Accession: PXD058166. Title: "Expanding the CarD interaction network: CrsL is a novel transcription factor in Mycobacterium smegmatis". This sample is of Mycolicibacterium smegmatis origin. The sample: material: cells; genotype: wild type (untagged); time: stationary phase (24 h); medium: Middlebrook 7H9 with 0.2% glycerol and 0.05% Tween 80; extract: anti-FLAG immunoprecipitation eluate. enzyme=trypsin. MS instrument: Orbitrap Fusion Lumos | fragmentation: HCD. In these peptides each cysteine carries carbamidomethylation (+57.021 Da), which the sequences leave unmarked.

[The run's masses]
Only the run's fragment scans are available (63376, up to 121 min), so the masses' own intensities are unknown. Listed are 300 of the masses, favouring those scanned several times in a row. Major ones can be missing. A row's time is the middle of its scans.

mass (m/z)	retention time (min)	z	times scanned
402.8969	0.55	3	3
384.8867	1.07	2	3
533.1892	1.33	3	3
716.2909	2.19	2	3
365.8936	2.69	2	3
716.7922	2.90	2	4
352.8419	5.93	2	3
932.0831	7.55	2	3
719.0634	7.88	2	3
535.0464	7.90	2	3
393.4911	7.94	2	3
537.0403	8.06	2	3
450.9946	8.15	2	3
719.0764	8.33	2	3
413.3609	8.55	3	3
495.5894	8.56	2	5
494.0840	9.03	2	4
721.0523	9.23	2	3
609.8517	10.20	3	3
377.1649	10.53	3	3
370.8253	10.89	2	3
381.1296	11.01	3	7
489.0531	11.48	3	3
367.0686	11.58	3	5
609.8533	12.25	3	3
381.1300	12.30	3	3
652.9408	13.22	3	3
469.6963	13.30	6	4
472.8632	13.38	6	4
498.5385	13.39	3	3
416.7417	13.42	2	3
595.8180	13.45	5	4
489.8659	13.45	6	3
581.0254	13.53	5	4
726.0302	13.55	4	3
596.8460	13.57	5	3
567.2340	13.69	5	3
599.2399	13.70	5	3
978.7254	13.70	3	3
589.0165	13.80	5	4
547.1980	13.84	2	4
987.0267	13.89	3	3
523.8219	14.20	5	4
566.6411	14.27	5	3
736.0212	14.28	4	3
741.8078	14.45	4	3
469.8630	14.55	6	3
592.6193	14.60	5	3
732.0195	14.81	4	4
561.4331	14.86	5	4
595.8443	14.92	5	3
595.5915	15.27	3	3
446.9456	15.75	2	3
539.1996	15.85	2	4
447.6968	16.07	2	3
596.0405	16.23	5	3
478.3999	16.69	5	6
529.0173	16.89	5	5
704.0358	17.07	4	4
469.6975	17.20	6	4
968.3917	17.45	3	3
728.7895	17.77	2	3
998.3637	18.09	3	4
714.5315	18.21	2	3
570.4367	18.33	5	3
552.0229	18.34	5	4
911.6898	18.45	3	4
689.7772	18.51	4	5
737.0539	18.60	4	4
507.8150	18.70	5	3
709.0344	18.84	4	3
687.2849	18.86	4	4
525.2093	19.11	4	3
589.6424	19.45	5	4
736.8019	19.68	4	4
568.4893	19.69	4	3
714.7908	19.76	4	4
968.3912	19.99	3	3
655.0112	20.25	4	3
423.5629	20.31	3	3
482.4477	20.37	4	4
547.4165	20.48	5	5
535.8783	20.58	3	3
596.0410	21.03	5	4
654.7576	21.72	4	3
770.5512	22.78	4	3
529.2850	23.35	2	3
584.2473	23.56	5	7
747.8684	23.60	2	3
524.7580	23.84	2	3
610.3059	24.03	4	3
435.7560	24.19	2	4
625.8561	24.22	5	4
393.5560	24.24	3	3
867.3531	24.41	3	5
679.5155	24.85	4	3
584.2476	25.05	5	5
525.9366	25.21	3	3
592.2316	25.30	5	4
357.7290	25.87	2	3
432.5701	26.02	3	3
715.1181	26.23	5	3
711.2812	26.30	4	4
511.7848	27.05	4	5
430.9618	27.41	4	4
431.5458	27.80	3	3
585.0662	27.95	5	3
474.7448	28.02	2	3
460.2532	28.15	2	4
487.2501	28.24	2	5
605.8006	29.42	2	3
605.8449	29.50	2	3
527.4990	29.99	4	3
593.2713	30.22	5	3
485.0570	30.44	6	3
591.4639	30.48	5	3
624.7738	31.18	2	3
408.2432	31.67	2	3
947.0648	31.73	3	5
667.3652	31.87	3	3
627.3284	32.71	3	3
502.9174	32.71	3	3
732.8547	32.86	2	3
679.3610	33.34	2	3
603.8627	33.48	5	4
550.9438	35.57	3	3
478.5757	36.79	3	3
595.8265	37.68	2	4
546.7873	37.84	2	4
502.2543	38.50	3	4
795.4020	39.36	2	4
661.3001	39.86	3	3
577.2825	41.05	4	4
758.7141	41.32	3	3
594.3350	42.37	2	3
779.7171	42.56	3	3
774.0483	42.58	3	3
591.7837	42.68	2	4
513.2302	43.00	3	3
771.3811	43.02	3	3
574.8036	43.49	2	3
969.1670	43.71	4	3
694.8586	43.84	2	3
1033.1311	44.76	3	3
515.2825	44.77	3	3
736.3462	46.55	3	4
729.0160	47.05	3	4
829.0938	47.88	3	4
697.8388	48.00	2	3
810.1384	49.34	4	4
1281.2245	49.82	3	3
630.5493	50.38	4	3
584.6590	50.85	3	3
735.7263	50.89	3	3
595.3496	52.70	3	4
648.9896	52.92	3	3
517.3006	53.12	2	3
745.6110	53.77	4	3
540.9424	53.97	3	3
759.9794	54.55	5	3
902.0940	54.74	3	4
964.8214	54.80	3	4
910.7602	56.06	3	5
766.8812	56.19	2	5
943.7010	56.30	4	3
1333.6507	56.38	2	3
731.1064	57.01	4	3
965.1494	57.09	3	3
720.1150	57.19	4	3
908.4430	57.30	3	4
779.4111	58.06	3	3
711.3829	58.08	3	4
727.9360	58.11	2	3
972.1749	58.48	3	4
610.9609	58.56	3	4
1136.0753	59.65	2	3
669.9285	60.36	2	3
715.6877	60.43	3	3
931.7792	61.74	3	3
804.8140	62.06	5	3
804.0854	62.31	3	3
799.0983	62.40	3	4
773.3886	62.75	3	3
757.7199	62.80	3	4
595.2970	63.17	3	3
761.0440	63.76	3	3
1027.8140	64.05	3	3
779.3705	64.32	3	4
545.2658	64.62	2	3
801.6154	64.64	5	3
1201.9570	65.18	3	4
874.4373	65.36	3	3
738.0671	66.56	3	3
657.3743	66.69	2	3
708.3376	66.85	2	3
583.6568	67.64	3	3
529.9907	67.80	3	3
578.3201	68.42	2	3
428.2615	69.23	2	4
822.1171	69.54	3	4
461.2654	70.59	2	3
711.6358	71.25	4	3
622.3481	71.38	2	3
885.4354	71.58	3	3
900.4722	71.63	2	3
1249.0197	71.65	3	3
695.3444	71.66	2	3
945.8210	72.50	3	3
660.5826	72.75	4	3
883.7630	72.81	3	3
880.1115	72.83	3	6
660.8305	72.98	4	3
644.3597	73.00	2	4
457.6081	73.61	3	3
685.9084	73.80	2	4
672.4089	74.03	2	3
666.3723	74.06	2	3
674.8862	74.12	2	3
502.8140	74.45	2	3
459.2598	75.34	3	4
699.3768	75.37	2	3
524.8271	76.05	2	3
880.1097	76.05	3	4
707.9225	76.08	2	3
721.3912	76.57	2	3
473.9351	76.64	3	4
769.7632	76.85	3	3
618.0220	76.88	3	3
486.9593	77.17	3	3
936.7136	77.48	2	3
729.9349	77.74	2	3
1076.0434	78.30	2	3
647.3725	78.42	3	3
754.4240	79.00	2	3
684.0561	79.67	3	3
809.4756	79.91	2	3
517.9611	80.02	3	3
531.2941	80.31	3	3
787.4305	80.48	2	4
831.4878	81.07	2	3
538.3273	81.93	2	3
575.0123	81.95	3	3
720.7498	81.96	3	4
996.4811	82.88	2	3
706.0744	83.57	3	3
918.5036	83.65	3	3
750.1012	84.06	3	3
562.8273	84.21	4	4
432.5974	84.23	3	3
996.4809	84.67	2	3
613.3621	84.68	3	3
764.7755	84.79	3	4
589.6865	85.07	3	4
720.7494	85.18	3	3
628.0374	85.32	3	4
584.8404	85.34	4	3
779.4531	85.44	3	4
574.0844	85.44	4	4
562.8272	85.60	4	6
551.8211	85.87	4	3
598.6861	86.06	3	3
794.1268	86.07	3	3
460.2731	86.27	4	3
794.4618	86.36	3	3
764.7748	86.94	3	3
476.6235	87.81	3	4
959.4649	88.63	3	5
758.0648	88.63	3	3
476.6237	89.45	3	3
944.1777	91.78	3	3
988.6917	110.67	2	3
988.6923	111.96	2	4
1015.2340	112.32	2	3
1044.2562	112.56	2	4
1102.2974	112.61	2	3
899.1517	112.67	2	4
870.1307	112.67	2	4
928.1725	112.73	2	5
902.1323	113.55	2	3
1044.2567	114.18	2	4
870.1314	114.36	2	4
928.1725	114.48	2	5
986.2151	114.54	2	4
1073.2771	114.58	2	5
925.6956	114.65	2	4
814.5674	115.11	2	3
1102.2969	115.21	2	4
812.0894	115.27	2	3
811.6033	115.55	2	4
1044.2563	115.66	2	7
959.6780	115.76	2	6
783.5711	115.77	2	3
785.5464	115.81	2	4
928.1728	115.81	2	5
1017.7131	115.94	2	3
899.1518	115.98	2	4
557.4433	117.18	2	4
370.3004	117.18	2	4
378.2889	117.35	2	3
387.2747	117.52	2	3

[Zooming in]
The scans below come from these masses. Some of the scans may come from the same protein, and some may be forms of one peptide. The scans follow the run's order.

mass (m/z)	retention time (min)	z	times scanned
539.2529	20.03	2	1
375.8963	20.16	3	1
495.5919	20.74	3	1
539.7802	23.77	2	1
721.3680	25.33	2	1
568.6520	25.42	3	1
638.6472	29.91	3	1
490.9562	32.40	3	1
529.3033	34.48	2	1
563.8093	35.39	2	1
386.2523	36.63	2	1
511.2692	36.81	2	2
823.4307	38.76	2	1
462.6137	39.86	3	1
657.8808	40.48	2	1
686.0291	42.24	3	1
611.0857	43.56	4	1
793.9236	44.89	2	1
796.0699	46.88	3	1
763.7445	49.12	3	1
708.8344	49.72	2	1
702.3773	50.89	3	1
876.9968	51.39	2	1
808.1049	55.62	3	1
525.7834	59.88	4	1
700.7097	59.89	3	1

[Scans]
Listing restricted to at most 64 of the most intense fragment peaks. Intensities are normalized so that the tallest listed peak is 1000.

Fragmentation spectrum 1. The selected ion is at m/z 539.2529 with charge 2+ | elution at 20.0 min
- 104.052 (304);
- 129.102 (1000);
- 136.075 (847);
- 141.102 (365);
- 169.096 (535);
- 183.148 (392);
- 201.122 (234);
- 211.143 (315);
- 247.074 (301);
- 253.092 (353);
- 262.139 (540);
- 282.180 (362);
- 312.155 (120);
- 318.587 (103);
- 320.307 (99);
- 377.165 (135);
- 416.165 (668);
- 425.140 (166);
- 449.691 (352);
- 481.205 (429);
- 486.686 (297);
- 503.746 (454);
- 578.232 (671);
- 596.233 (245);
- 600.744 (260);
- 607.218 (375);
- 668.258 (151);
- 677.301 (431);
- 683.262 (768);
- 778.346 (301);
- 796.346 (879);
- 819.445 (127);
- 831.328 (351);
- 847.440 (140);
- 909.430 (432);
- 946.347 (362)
Interpretation: ADLTVACDGR (confidence 0.80)
Protein: RemO protein (MSMEG_4962, A0R226), if the peptide is right
Peak annotations: 578.23: y(5); 677.30: y(6); 778.35: y(7)
Likely co-fragmented peptide: APILSDSSCK (2+, m/z 539.27): 169.10: b(2); 282.18: b(3); 481.21: y(4); 596.23: y(5); 683.26: y(6); 796.35: y(7); 909.43: y(8)

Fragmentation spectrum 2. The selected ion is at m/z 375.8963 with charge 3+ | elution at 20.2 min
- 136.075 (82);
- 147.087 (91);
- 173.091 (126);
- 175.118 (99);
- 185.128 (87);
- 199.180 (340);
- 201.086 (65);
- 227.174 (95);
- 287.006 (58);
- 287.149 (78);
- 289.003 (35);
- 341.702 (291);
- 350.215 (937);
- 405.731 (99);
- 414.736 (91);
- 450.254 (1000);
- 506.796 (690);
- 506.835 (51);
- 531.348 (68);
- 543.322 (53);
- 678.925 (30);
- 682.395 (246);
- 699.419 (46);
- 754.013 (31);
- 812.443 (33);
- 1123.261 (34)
Interpretation: ILAEPLRTGR (confidence 0.99)
Protein: RemO protein (MSMEG_4962, A0R226)
Peak annotations: 450.25: y(8) 2+; 350.22: y(6) 2+; 506.80: y(9) 2+; 199.18: a(2); 341.70: y(6)-NH3 2+; 682.40: y(6)-NH3; 173.09: internal AE-CO; 175.12: y(1); 405.73: y(7)-H2O 2+; 227.17: b(2); 414.74: y(7) 2+; 185.13: internal LA; 201.09: internal AE; 699.42: y(6)

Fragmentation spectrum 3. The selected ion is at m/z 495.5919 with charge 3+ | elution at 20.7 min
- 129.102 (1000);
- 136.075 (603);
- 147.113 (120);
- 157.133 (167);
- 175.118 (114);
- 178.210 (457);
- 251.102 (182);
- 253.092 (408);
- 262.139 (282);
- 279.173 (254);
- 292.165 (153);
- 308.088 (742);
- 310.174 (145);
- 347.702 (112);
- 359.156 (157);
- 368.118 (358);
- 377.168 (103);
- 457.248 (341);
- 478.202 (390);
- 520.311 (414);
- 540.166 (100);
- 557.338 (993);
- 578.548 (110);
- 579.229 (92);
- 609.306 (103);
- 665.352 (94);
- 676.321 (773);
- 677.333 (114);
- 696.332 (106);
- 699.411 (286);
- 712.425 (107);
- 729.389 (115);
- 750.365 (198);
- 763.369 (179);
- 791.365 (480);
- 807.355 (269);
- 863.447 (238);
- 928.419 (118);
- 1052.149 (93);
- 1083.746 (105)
Interpretation: DFRGDTVHPATLR (confidence 0.90)
Protein: RemO protein (MSMEG_4962, A0R226)
Peak annotations: 557.34: y(5); 791.37: b(7); 457.25: y(12) 3+; 279.17: y(5) 2+; 763.37: a(7); 928.42: b(8); 175.12: y(1); 347.70: y(6) 2+

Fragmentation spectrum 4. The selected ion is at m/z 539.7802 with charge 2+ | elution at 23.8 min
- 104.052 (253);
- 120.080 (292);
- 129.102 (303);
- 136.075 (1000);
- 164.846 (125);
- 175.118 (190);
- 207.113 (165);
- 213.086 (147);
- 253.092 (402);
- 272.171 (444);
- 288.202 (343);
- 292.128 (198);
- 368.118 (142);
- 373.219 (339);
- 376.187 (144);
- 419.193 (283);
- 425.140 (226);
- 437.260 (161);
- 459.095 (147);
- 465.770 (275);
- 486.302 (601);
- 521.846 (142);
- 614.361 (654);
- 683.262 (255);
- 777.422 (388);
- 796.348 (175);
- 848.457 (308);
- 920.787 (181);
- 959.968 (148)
Interpretation: ETAYQLTPR (confidence 0.99)
Protein: RemO protein (MSMEG_4962, A0R226)
Peak annotations: 136.08: immonium Y; 614.36: y(5); 486.30: y(4); 272.17: y(2); 777.42: y(6); 373.22: y(3); 848.46: y(7); 292.13: internal YQ; 175.12: y(1); 213.09: b(2)-H2O

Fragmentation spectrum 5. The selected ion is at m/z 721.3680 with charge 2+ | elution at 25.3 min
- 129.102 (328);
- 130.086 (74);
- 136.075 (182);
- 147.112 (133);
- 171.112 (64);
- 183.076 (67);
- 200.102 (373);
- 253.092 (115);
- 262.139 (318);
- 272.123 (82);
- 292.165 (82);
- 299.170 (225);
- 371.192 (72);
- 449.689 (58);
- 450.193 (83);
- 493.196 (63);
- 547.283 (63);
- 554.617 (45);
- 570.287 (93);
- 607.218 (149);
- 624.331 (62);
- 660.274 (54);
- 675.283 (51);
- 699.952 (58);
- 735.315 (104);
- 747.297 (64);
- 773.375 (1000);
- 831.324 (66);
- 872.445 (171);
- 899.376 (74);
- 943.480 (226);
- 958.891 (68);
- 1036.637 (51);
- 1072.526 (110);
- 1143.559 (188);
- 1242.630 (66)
Interpretation: AQVAEAVPEASVDR (confidence 0.99)
Protein: RemO protein (MSMEG_4962, A0R226)
Peak annotations: 773.38: y(7); 200.10: b(2); 943.48: y(9); 299.17: b(3); 1143.56: y(11); 872.45: y(8); 1072.53: y(10); 570.29: b(6); 272.12: internal AEA; 371.19: internal VAEA; 183.08: b(2)-NH3; 1242.63: y(12); 171.11: internal VA; 547.28: y(5)

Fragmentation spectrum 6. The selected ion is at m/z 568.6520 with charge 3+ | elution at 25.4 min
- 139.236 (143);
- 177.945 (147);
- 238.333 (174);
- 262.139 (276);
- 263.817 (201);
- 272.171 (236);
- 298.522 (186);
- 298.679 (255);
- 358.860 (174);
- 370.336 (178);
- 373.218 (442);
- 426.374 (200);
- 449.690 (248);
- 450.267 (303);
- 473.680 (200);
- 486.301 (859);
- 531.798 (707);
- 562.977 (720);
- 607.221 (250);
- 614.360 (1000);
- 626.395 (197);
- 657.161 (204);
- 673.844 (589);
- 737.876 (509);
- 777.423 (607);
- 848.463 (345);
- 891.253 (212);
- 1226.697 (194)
Relative to scan 4, this peptide measures about 625.39 Da heavier. The peaks in common include that scan's y(2), y(3), y(4), y(5), y(6) and y(7).
Interpretation: IDRIKETAYQLTPR (confidence 0.99)
Protein: RemO protein (MSMEG_4962, A0R226)
Peak annotations: 614.36: y(5); 486.30: y(4); 562.98: precursor-NH3 3+; 777.42: y(6); 373.22: y(3); 848.46: y(7); 298.68: y(5)-H2O 2+; 272.17: y(2); 626.40: b(5)

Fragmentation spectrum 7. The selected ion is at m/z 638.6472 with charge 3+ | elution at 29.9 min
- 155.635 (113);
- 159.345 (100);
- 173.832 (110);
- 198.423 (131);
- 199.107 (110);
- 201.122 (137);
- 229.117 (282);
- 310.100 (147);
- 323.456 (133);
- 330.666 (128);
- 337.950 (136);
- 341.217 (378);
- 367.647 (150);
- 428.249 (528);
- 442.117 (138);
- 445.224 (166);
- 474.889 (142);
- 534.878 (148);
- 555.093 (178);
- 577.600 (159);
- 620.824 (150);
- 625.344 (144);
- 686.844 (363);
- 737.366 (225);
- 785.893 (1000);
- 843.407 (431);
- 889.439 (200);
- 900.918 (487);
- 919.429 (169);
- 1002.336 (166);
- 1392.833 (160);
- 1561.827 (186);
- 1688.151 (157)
Interpretation: IDDPTGGIYDRAPDSPPK (confidence 0.90)
Protein: Conserved transmembrane protein (MSMEI_6715, I7GG99)
Peak annotations: 785.89: y(15) 2+; 428.25: y(4); 900.92: y(17) 2+; 843.41: y(16) 2+; 341.22: y(3); 686.84: y(13) 2+; 229.12: b(2); 737.37: y(14) 2+; 201.12: a(2); 199.11: internal PT

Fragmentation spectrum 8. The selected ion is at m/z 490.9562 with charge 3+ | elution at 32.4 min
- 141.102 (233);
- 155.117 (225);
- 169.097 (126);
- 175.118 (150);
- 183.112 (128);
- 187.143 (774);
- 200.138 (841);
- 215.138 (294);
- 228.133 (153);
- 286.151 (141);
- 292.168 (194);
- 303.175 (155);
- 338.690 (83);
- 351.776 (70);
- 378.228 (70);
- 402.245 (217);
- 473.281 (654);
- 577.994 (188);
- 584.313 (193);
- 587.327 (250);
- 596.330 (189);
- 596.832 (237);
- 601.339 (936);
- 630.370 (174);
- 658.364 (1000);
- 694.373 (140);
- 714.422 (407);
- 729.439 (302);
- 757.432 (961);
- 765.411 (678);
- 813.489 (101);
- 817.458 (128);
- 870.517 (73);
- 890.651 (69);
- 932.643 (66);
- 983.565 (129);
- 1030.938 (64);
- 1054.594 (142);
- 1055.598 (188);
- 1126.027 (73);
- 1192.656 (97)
Interpretation: RYVPAAVIQAVQR (confidence 0.99)
Protein: RemO protein (MSMEG_4962, A0R226)
Peak annotations: 658.36: b(6); 757.43: b(7); 601.34: y(5); 200.14: internal VQ-CO; 473.28: y(4); 714.42: y(6); 729.44: a(7); 587.33: b(5); 141.10: internal PA-CO; 402.25: y(3); 584.31: y(5)-NH3; 630.37: a(6); 303.18: y(2); 228.13: internal VQ; 175.12: y(1); 286.15: y(2)-NH3; 169.10: internal PA; 813.49: y(7); 870.52: b(8)

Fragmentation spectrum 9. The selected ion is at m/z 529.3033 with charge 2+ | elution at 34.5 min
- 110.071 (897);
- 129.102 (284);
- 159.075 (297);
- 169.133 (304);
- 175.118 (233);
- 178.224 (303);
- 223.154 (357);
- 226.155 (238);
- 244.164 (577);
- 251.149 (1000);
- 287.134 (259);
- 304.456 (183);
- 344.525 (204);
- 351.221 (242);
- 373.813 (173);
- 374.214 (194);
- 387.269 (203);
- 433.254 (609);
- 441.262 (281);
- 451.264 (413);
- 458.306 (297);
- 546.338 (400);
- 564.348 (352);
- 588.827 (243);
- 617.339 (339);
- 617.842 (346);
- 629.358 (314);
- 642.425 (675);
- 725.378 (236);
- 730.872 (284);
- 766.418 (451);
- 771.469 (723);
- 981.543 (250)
Interpretation: TGQELAALVR (confidence 0.99)
Protein: CBS domain protein (MSMEG_3637, A0QYF2)
Peak annotations: 771.47: y(7); 642.43: y(6); 458.31: y(4); 159.08: b(2); 441.26: y(8)-H2O 2+; 287.13: b(3); 175.12: y(1); 387.27: y(3)
Likely co-fragmented peptide: HLVTLPTDGPVNVHTIGNPK (4+, m/z 528.04): 244.16: y(2); 251.15: b(2); 451.26: b(4); 564.35: b(5); 629.36: y(6); 766.42: y(7)

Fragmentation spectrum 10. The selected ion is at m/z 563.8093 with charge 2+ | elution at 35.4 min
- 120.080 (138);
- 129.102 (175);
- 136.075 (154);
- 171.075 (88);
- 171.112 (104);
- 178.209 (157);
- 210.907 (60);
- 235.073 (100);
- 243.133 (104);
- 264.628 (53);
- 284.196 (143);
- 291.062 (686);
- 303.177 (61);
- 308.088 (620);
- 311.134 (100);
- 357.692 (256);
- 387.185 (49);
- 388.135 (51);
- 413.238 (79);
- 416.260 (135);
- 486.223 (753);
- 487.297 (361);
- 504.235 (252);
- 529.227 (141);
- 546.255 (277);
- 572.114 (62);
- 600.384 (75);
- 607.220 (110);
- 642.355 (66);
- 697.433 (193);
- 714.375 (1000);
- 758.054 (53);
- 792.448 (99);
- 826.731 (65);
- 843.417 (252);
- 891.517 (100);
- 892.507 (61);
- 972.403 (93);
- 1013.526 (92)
Interpretation: LGIEPAEELR (confidence 0.90)
Protein: CBS domain protein (MSMEG_3637, A0QYF2)
Peak annotations: 714.38: y(6); 357.69: y(6) 2+; 843.42: y(7); 284.20: b(3); 171.11: b(2); 1013.53: y(9); 413.24: b(4)

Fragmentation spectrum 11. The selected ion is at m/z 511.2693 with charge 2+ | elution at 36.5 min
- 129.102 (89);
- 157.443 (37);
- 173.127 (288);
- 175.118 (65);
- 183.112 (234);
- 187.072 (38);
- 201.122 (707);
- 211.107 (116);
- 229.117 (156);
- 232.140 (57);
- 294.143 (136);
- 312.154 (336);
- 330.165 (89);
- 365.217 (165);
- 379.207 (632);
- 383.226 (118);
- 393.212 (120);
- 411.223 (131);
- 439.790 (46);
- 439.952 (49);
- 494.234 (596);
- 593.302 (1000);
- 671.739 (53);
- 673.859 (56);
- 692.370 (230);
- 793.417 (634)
Interpretation: EVTVVDFGR (confidence 0.99)
Protein: RemO protein (MSMEG_4962, A0R226)
Peak annotations: 593.30: y(5); 201.12: a(2); 793.42: y(7); 379.21: y(3); 494.23: y(4); 312.15: b(3)-H2O; 692.37: y(6); 229.12: b(2); 411.22: b(4)-H2O; 211.11: b(2)-H2O; 330.17: b(3); 175.12: y(1); 232.14: y(2)

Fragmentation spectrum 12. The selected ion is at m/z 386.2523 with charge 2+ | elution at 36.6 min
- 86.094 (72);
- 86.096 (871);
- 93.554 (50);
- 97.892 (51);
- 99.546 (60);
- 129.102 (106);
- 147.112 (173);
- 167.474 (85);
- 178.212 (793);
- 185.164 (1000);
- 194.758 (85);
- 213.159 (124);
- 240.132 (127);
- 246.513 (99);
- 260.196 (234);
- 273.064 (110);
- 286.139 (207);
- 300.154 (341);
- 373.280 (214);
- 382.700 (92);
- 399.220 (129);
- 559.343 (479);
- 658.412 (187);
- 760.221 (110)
Interpretation: LVADLLK (confidence 0.85)
Protein: Ribose-phosphate pyrophosphokinase (prs, I7FK71)
Peak annotations: 185.16: a(2); 86.10: immonium L/I; 559.34: y(5); 300.15: internal ADL; 260.20: y(2); 373.28: y(3); 286.14: internal VAD; 658.41: y(6); 147.11: y(1); 399.22: b(4); 213.16: b(2); 129.10: y(1)-H2O

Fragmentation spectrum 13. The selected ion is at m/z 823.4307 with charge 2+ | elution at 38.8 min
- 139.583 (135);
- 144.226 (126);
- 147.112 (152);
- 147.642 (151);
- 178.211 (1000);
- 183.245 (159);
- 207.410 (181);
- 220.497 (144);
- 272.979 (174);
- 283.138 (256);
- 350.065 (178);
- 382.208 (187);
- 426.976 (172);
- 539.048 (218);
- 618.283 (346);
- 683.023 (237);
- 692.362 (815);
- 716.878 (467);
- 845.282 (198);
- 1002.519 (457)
Interpretation: VYPGQVTALVGDNGAGK (confidence 0.90)
Protein: Sugar ABC transporter ATP-binding protein (MSMEI_5859, I7G9N4)
Peak annotations: 692.36: y(15) 2+; 1002.52: y(11); 618.28: y(7); 283.14: internal PGQ; 382.21: internal PGQV; 147.11: y(1)

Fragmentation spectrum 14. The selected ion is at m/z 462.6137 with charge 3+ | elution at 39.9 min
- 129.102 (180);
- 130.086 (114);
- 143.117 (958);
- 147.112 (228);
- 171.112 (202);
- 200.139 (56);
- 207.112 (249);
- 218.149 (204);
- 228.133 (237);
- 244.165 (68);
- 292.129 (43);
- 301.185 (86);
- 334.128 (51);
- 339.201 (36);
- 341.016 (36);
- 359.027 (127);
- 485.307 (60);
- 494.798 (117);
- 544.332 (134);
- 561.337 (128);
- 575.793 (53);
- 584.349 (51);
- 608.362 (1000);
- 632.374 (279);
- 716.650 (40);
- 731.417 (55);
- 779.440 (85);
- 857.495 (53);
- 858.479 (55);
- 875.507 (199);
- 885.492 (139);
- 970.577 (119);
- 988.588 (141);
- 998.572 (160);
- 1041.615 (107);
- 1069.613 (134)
Interpretation: AVGAVLSRFPGLAK (confidence 0.99)
Protein: RemO protein (MSMEG_4962, A0R226)
Peak annotations: 608.36: y(12) 2+; 143.12: a(2); 632.37: y(6); 228.13: b(3); 147.11: y(1); 218.15: y(2); 171.11: b(2); 875.51: y(8); 129.10: y(1)-H2O; 998.57: b(10); 988.59: y(9); 544.33: y(10) 2+; 970.58: y(9)-H2O; 494.80: y(9) 2+; 130.09: y(1)-NH3; 485.31: y(5); 200.14: a(3); 858.48: y(8)-NH3; 857.50: y(8)-H2O; 339.20: internal PGLA
Likely co-fragmented peptide: SGFAFIGPK (2+, m/z 462.25): 244.17: y(2); 292.13: b(3); 301.19: y(3); 561.34: y(5); 779.44: y(7)

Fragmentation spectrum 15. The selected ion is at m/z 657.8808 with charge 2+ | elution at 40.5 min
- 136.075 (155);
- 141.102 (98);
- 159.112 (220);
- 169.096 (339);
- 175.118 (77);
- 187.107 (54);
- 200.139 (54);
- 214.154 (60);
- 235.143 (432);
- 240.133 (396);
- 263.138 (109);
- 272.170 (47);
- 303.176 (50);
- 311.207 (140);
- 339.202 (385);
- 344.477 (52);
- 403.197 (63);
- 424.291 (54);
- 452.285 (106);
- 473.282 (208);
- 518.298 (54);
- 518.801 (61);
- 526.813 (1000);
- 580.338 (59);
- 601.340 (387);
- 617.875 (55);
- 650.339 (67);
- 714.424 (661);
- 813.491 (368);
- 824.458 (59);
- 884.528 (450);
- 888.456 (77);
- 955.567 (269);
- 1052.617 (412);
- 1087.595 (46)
Against scan 8, the neutral mass is about 156.10 Da lighter. The peaks in common include that scan's y(1), y(2), y(4) and y(7). Shifted by that mass: that scan's b(8) to 714.42 (b(7) here).
Interpretation: YVPAAVIQAVQR (confidence 0.99)
Protein: RemO protein (MSMEG_4962, A0R226)
Peak annotations: 526.81: y(10) 2+; 714.42: b(7); 884.53: y(8); 235.14: a(2); 1052.62: y(10); 240.13: internal PAA; 339.20: internal VPAA; 813.49: y(7); 169.10: internal PA; 955.57: y(9); 473.28: y(4); 136.08: immonium Y; 263.14: b(2); 452.29: internal PAAVI; 141.10: internal PA-CO; 175.12: y(1); 518.80: y(10)-NH3 2+ M+1; 824.46: b(8)-H2O; 518.30: y(10)-NH3 2+; 303.18: y(2)

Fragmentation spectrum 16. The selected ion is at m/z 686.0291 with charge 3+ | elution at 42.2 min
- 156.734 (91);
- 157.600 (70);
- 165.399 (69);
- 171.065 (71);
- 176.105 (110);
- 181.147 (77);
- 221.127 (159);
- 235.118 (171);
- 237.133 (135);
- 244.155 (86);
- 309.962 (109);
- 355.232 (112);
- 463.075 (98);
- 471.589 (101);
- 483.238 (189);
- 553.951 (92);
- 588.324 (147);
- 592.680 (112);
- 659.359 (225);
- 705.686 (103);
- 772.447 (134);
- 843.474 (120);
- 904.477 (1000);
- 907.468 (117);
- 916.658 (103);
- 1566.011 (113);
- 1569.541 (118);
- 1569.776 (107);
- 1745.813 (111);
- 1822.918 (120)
Interpretation: FTPTRPGAGQEAAIAWLNR (confidence 0.90)
Protein: Secreted protein (MSMEI_6738, I7GGS4)
Peak annotations: 904.48: y(17) 2+; 659.36: y(5); 221.13: a(2); 588.32: y(4); 772.45: y(6); 843.47: y(7)

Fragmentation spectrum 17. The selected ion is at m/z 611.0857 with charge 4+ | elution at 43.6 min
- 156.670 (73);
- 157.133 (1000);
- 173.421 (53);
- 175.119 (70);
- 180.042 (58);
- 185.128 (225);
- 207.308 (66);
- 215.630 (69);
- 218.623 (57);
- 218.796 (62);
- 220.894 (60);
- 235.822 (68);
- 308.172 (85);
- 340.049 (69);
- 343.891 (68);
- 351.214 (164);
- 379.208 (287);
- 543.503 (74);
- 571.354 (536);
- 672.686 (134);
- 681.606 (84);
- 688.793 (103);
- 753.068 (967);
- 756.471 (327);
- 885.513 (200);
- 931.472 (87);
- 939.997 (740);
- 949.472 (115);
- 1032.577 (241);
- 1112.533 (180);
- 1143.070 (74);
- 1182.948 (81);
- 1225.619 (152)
Interpretation: AIAGIHPIDSGTYLFEGKPVTVR (confidence 0.90)
Protein: Sugar ABC transporter ATP-binding protein (MSMEI_5859, I7G9N4)
Peak annotations: 157.13: a(2); 753.07: y(21) 3+; 940.00: y(17) 2+; 571.35: y(5); 756.47: y(7); 379.21: internal AGIH; 1032.58: y(9); 185.13: b(2); 885.51: y(8); 672.69: y(18) 3+; 308.17: internal GIH; 175.12: y(1)

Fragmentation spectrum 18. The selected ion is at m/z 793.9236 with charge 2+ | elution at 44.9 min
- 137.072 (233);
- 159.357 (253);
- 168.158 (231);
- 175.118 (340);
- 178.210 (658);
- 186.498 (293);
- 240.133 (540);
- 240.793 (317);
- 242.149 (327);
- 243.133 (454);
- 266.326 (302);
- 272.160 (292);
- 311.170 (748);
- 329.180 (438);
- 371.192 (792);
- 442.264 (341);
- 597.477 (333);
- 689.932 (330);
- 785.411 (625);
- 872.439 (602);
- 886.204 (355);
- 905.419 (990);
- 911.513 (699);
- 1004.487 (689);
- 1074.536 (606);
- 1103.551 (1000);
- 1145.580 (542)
Interpretation: GLSAIATTSPADIVDR (confidence 0.90)
Protein: Secreted protein (MSMEI_6738, I7GGS4)
Peak annotations: 311.17: b(4)-H2O; 785.41: y(7); 1074.54: y(10); 872.44: y(8); 1145.58: y(11); 240.13: b(3)-H2O; 329.18: b(4); 442.26: b(5); 175.12: y(1); 272.16: internal LSA
Likely co-fragmented peptide: LGAEIVVSDIDEAGAK (2+, m/z 793.91): 242.15: b(3); 371.19: b(4); 905.42: y(9); 1004.49: y(10); 1103.55: y(11)

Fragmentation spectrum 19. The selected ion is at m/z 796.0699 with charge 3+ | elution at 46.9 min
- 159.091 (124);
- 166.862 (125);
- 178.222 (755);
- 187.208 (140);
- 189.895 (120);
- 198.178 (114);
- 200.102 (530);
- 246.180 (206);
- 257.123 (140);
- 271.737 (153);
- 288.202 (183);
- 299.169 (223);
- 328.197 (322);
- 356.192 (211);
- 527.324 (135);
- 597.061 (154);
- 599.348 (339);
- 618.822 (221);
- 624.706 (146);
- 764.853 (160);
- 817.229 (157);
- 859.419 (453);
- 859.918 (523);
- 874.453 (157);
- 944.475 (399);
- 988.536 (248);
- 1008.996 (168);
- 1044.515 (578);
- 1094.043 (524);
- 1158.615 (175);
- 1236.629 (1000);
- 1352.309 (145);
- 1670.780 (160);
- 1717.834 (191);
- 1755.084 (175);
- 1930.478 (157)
Compared with scan 5, the neutral mass is about 944.47 Da heavier. The peaks in common include that scan's b(2) and b(3). Shifted by that mass: scan 5's y(7) to 1717.83 (y(15) here).
Interpretation: AQVAEAVPEASVDRLTSWDDVK (confidence 0.90)
Protein: RemO protein (MSMEG_4962, A0R226)
Peak annotations: 1044.52: y(19) 2+; 200.10: b(2); 1094.04: y(20) 2+; 859.92: y(15) 2+ M+1; 859.42: y(15) 2+; 944.48: y(17) 2+; 299.17: b(3); 246.18: y(2); 1717.83: y(15); 1009.00: y(18) 2+; 159.09: immonium W

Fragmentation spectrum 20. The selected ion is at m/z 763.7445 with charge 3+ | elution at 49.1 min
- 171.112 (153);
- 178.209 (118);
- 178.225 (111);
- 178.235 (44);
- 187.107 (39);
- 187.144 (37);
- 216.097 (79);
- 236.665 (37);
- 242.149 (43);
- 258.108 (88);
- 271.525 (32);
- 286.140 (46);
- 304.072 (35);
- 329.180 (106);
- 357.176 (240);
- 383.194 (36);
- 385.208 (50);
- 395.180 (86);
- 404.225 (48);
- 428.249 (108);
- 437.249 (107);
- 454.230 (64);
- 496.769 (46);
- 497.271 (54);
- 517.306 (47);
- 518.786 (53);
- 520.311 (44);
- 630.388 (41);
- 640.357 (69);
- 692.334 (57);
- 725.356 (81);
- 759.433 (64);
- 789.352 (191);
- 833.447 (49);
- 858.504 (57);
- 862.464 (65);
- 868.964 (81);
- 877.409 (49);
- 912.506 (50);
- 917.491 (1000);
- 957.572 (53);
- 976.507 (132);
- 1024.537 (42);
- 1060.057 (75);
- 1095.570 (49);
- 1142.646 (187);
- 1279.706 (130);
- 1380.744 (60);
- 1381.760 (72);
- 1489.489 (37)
Interpretation: VAADVPAADVTHGQVVELITAGR (confidence 0.99)
Protein: Sugar ABC transporter ATP-binding protein (MSMEI_5859, I7G9N4)
Peak annotations: 917.49: y(18) 2+; 357.18: b(4); 1142.65: y(11); 171.11: b(2); 1279.71: y(12); 329.18: a(4); 258.11: internal AAD; 868.96: y(17) 2+; 1060.06: y(21) 2+; 640.36: y(12) 2+; 454.23: internal PAADV; 759.43: y(7); 1380.74: y(13); 858.50: y(8); 957.57: y(9); 833.45: y(16) 2+; 1095.57: y(22) 2+; 404.23: y(4); 517.31: y(5); 286.14: internal ADV; 242.15: b(3); 1024.54: y(20) 2+; 630.39: y(6); 383.19: internal ADVP

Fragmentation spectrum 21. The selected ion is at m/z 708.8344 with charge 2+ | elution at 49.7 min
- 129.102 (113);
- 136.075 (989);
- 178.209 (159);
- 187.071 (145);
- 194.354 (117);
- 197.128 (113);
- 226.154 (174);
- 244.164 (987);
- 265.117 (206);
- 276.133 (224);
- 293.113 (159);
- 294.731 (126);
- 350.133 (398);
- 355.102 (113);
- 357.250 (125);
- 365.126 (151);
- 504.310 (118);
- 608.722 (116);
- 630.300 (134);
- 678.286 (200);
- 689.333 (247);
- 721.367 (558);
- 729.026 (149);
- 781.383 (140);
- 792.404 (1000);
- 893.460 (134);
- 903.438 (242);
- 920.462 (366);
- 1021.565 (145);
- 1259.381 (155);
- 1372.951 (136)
Interpretation: EGYFQAGCFLPK (confidence 0.99)
Protein: RemO protein (MSMEG_4962, A0R226)
Peak annotations: 792.40: y(7); 136.08: immonium Y; 244.16: y(2); 721.37: y(6); 350.13: b(3); 920.46: y(8); 903.44: y(8)-NH3; 276.13: internal FQ; 678.29: b(6)-H2O; 226.15: y(2)-H2O; 365.13: internal GCF; 187.07: b(2); 357.25: y(3); 504.31: y(4); 129.10: y(1)-H2O

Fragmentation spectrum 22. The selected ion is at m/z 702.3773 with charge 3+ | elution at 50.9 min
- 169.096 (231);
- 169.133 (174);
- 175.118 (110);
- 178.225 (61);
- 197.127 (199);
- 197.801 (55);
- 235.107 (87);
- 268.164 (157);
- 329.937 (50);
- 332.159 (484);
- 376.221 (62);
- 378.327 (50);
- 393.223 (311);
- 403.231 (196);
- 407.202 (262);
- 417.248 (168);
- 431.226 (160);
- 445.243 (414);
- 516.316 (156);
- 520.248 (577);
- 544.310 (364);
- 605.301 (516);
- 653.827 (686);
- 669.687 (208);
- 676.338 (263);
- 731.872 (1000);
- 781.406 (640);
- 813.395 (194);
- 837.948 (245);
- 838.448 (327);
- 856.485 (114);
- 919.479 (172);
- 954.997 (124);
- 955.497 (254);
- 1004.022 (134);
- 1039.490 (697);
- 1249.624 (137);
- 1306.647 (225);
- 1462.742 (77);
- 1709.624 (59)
Interpretation: VPAYLVGVGPLPEHAPDFAR (confidence 0.99)
Protein: RemO protein (MSMEG_4962, A0R226)
Peak annotations: 731.87: y(14) 2+; 1039.49: y(9); 653.83: y(12) 2+; 781.41: y(15) 2+; 520.25: y(9) 2+; 605.30: y(5); 332.16: internal PAY; 445.24: internal PAYL; 544.31: b(5); 838.45: y(16) 2+ M+1; 393.22: y(3); 676.34: y(6); 407.20: y(7) 2+; 955.50: y(18) 2+ M+1; 837.95: y(16) 2+; 169.10: internal PA; 1306.65: y(12); 197.13: b(2); 403.23: a(4); 813.40: y(7); 169.13: a(2); 919.48: y(17) 2+; 431.23: b(4); 268.16: b(3); 516.32: a(5); 1249.62: y(11); 955.00: y(18) 2+; 856.49: b(9); 175.12: y(1); 235.11: internal AY; 1462.74: y(14); 376.22: internal YLV

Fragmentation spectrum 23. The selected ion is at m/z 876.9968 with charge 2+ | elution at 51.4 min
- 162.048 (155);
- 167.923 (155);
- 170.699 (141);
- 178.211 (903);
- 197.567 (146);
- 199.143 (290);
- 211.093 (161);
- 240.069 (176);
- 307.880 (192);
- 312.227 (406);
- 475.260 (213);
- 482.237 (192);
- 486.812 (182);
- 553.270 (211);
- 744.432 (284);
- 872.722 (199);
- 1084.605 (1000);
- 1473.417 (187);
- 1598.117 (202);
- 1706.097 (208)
Interpretation: VVLLDEPTAALGVAQTR (confidence 0.90)
Protein: Sugar ABC transporter ATP-binding protein (MSMEI_5859, I7G9N4)
Peak annotations: 1084.61: y(11); 312.23: b(3); 199.14: b(2); 744.43: y(7); 475.26: y(4)

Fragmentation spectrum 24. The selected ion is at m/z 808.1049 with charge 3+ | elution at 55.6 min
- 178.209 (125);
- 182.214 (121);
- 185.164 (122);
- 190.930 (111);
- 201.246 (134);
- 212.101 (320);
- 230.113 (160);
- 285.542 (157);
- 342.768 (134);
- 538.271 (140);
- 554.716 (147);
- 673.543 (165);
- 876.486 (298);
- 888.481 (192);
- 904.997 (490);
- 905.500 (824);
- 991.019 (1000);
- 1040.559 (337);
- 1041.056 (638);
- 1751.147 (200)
Interpretation: GATLVGDGPLTRPALDLLTSQGNR (confidence 0.90)
Protein: Secreted protein (MSMEI_6738, I7GGS4)
Peak annotations: 991.02: y(19) 2+; 905.50: y(17) 2+ M+1; 1041.06: y(20) 2+ M+1; 905.00: y(17) 2+; 1040.56: y(20) 2+; 212.10: b(3)-H2O; 876.49: y(16) 2+; 888.48: y(8); 230.11: b(3)

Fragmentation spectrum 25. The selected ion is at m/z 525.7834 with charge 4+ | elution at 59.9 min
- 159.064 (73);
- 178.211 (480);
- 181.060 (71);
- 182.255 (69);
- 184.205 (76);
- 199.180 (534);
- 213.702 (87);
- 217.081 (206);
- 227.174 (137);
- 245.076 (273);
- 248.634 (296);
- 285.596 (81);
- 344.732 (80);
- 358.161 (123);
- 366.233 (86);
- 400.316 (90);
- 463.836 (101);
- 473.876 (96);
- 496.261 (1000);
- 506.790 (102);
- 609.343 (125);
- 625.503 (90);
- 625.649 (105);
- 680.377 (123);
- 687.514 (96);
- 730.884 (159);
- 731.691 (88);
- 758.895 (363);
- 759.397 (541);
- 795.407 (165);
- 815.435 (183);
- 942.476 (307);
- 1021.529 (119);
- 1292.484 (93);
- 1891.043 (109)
Interpretation: LLDELGLFEKFDALPHSR (confidence 0.90)
Protein: RemO protein (MSMEG_4962, A0R226)
Peak annotations: 496.26: y(4); 759.40: y(13) 2+ M+1; 199.18: a(2); 758.90: y(13) 2+; 942.48: y(8); 248.63: y(4) 2+; 245.08: internal DE; 217.08: internal DE-CO; 815.44: y(14) 2+; 795.41: y(7); 227.17: b(2); 609.34: y(5); 358.16: internal LDE; 680.38: y(6)

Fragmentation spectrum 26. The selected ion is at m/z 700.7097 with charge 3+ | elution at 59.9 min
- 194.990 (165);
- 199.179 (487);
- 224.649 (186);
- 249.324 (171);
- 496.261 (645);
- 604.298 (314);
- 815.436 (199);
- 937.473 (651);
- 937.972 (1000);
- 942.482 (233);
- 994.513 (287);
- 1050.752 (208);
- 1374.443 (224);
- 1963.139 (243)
The same neutral mass as scan 25, in a different charge state and at about the same time. Shared peaks include that scan's y(4), y(8) and y(14) 2+.
Interpretation: LLDELGLFEKFDALPHSR (confidence 0.60)
Protein: RemO protein (MSMEG_4962, A0R226), if the peptide is right
Peak annotations: 937.97: y(16) 2+ M+1; 937.47: y(16) 2+; 496.26: y(4); 199.18: a(2); 942.48: y(8); 815.44: y(14) 2+

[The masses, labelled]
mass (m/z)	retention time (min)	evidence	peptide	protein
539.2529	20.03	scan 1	ADLTVACDGR (uncertain)	RemO protein (A0R226), if the peptide is right
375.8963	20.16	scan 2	ILAEPLRTGR	RemO protein (A0R226)
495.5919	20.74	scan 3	DFRGDTVHPATLR	RemO protein (A0R226)
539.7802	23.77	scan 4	ETAYQLTPR	RemO protein (A0R226)
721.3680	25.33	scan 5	AQVAEAVPEASVDR	RemO protein (A0R226)
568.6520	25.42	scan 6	IDRIKETAYQLTPR	RemO protein (A0R226)
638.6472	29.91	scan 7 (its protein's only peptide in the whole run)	IDDPTGGIYDRAPDSPPK	Conserved transmembrane protein (I7GG99) (rests on one peptide)
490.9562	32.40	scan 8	RYVPAAVIQAVQR	RemO protein (A0R226)
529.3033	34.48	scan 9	TGQELAALVR	CBS domain protein (A0QYF2)
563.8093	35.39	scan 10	LGIEPAEELR	CBS domain protein (A0QYF2)
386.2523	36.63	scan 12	LVADLLK	prs
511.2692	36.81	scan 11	EVTVVDFGR	RemO protein (A0R226)
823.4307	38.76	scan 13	VYPGQVTALVGDNGAGK	Sugar ABC transporter ATP-binding protein (I7G9N4)
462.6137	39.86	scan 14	AVGAVLSRFPGLAK	RemO protein (A0R226)
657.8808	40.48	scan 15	YVPAAVIQAVQR	RemO protein (A0R226)
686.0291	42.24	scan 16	FTPTRPGAGQEAAIAWLNR	Secreted protein (I7GGS4)
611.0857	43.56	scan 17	AIAGIHPIDSGTYLFEGKPVTVR	Sugar ABC transporter ATP-binding protein (I7G9N4)
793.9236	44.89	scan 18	GLSAIATTSPADIVDR	Secreted protein (I7GGS4)
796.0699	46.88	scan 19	AQVAEAVPEASVDRLTSWDDVK	RemO protein (A0R226)
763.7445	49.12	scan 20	VAADVPAADVTHGQVVELITAGR	Sugar ABC transporter ATP-binding protein (I7G9N4)
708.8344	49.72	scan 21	EGYFQAGCFLPK	RemO protein (A0R226)
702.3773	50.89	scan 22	VPAYLVGVGPLPEHAPDFAR	RemO protein (A0R226)
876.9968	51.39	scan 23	VVLLDEPTAALGVAQTR	Sugar ABC transporter ATP-binding protein (I7G9N4)
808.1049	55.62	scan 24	GATLVGDGPLTRPALDLLTSQGNR	Secreted protein (I7GGS4)
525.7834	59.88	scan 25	LLDELGLFEKFDALPHSR	RemO protein (A0R226)
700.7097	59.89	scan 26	LLDELGLFEKFDALPHSR (uncertain)	RemO protein (A0R226), if the peptide is right

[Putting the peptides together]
- Scans 2, 3, 4, 5, 6, 8, 11, 14, 15, 19, 21, 22 and 25: 13 peptides of RemO protein (MSMEG_4962, A0R226). These scans cover residues 42-72, 84-92, 191-204, 217-228, 244-265, 313-322, 335-347 and 372-405 of its 408 residues. Scans 1 and 26 may belong here too.
- Scans 9 and 10: 2 peptides of CBS domain protein (MSMEG_3637, A0QYF2). These scans cover residues 179-188 and 192-201 of its 461 residues.
- Scans 13, 17, 20 and 23: 4 peptides of Sugar ABC transporter ATP-binding protein (MSMEI_5859, I7G9N4). These scans cover residues 29-45, 51-73, 165-181 and 222-244 of its 259 residues.
- Scans 16, 18 and 24: 3 peptides of Secreted protein (MSMEI_6738, I7GGS4). These scans cover residues 310-328, 358-373 and 382-405 of its 813 residues.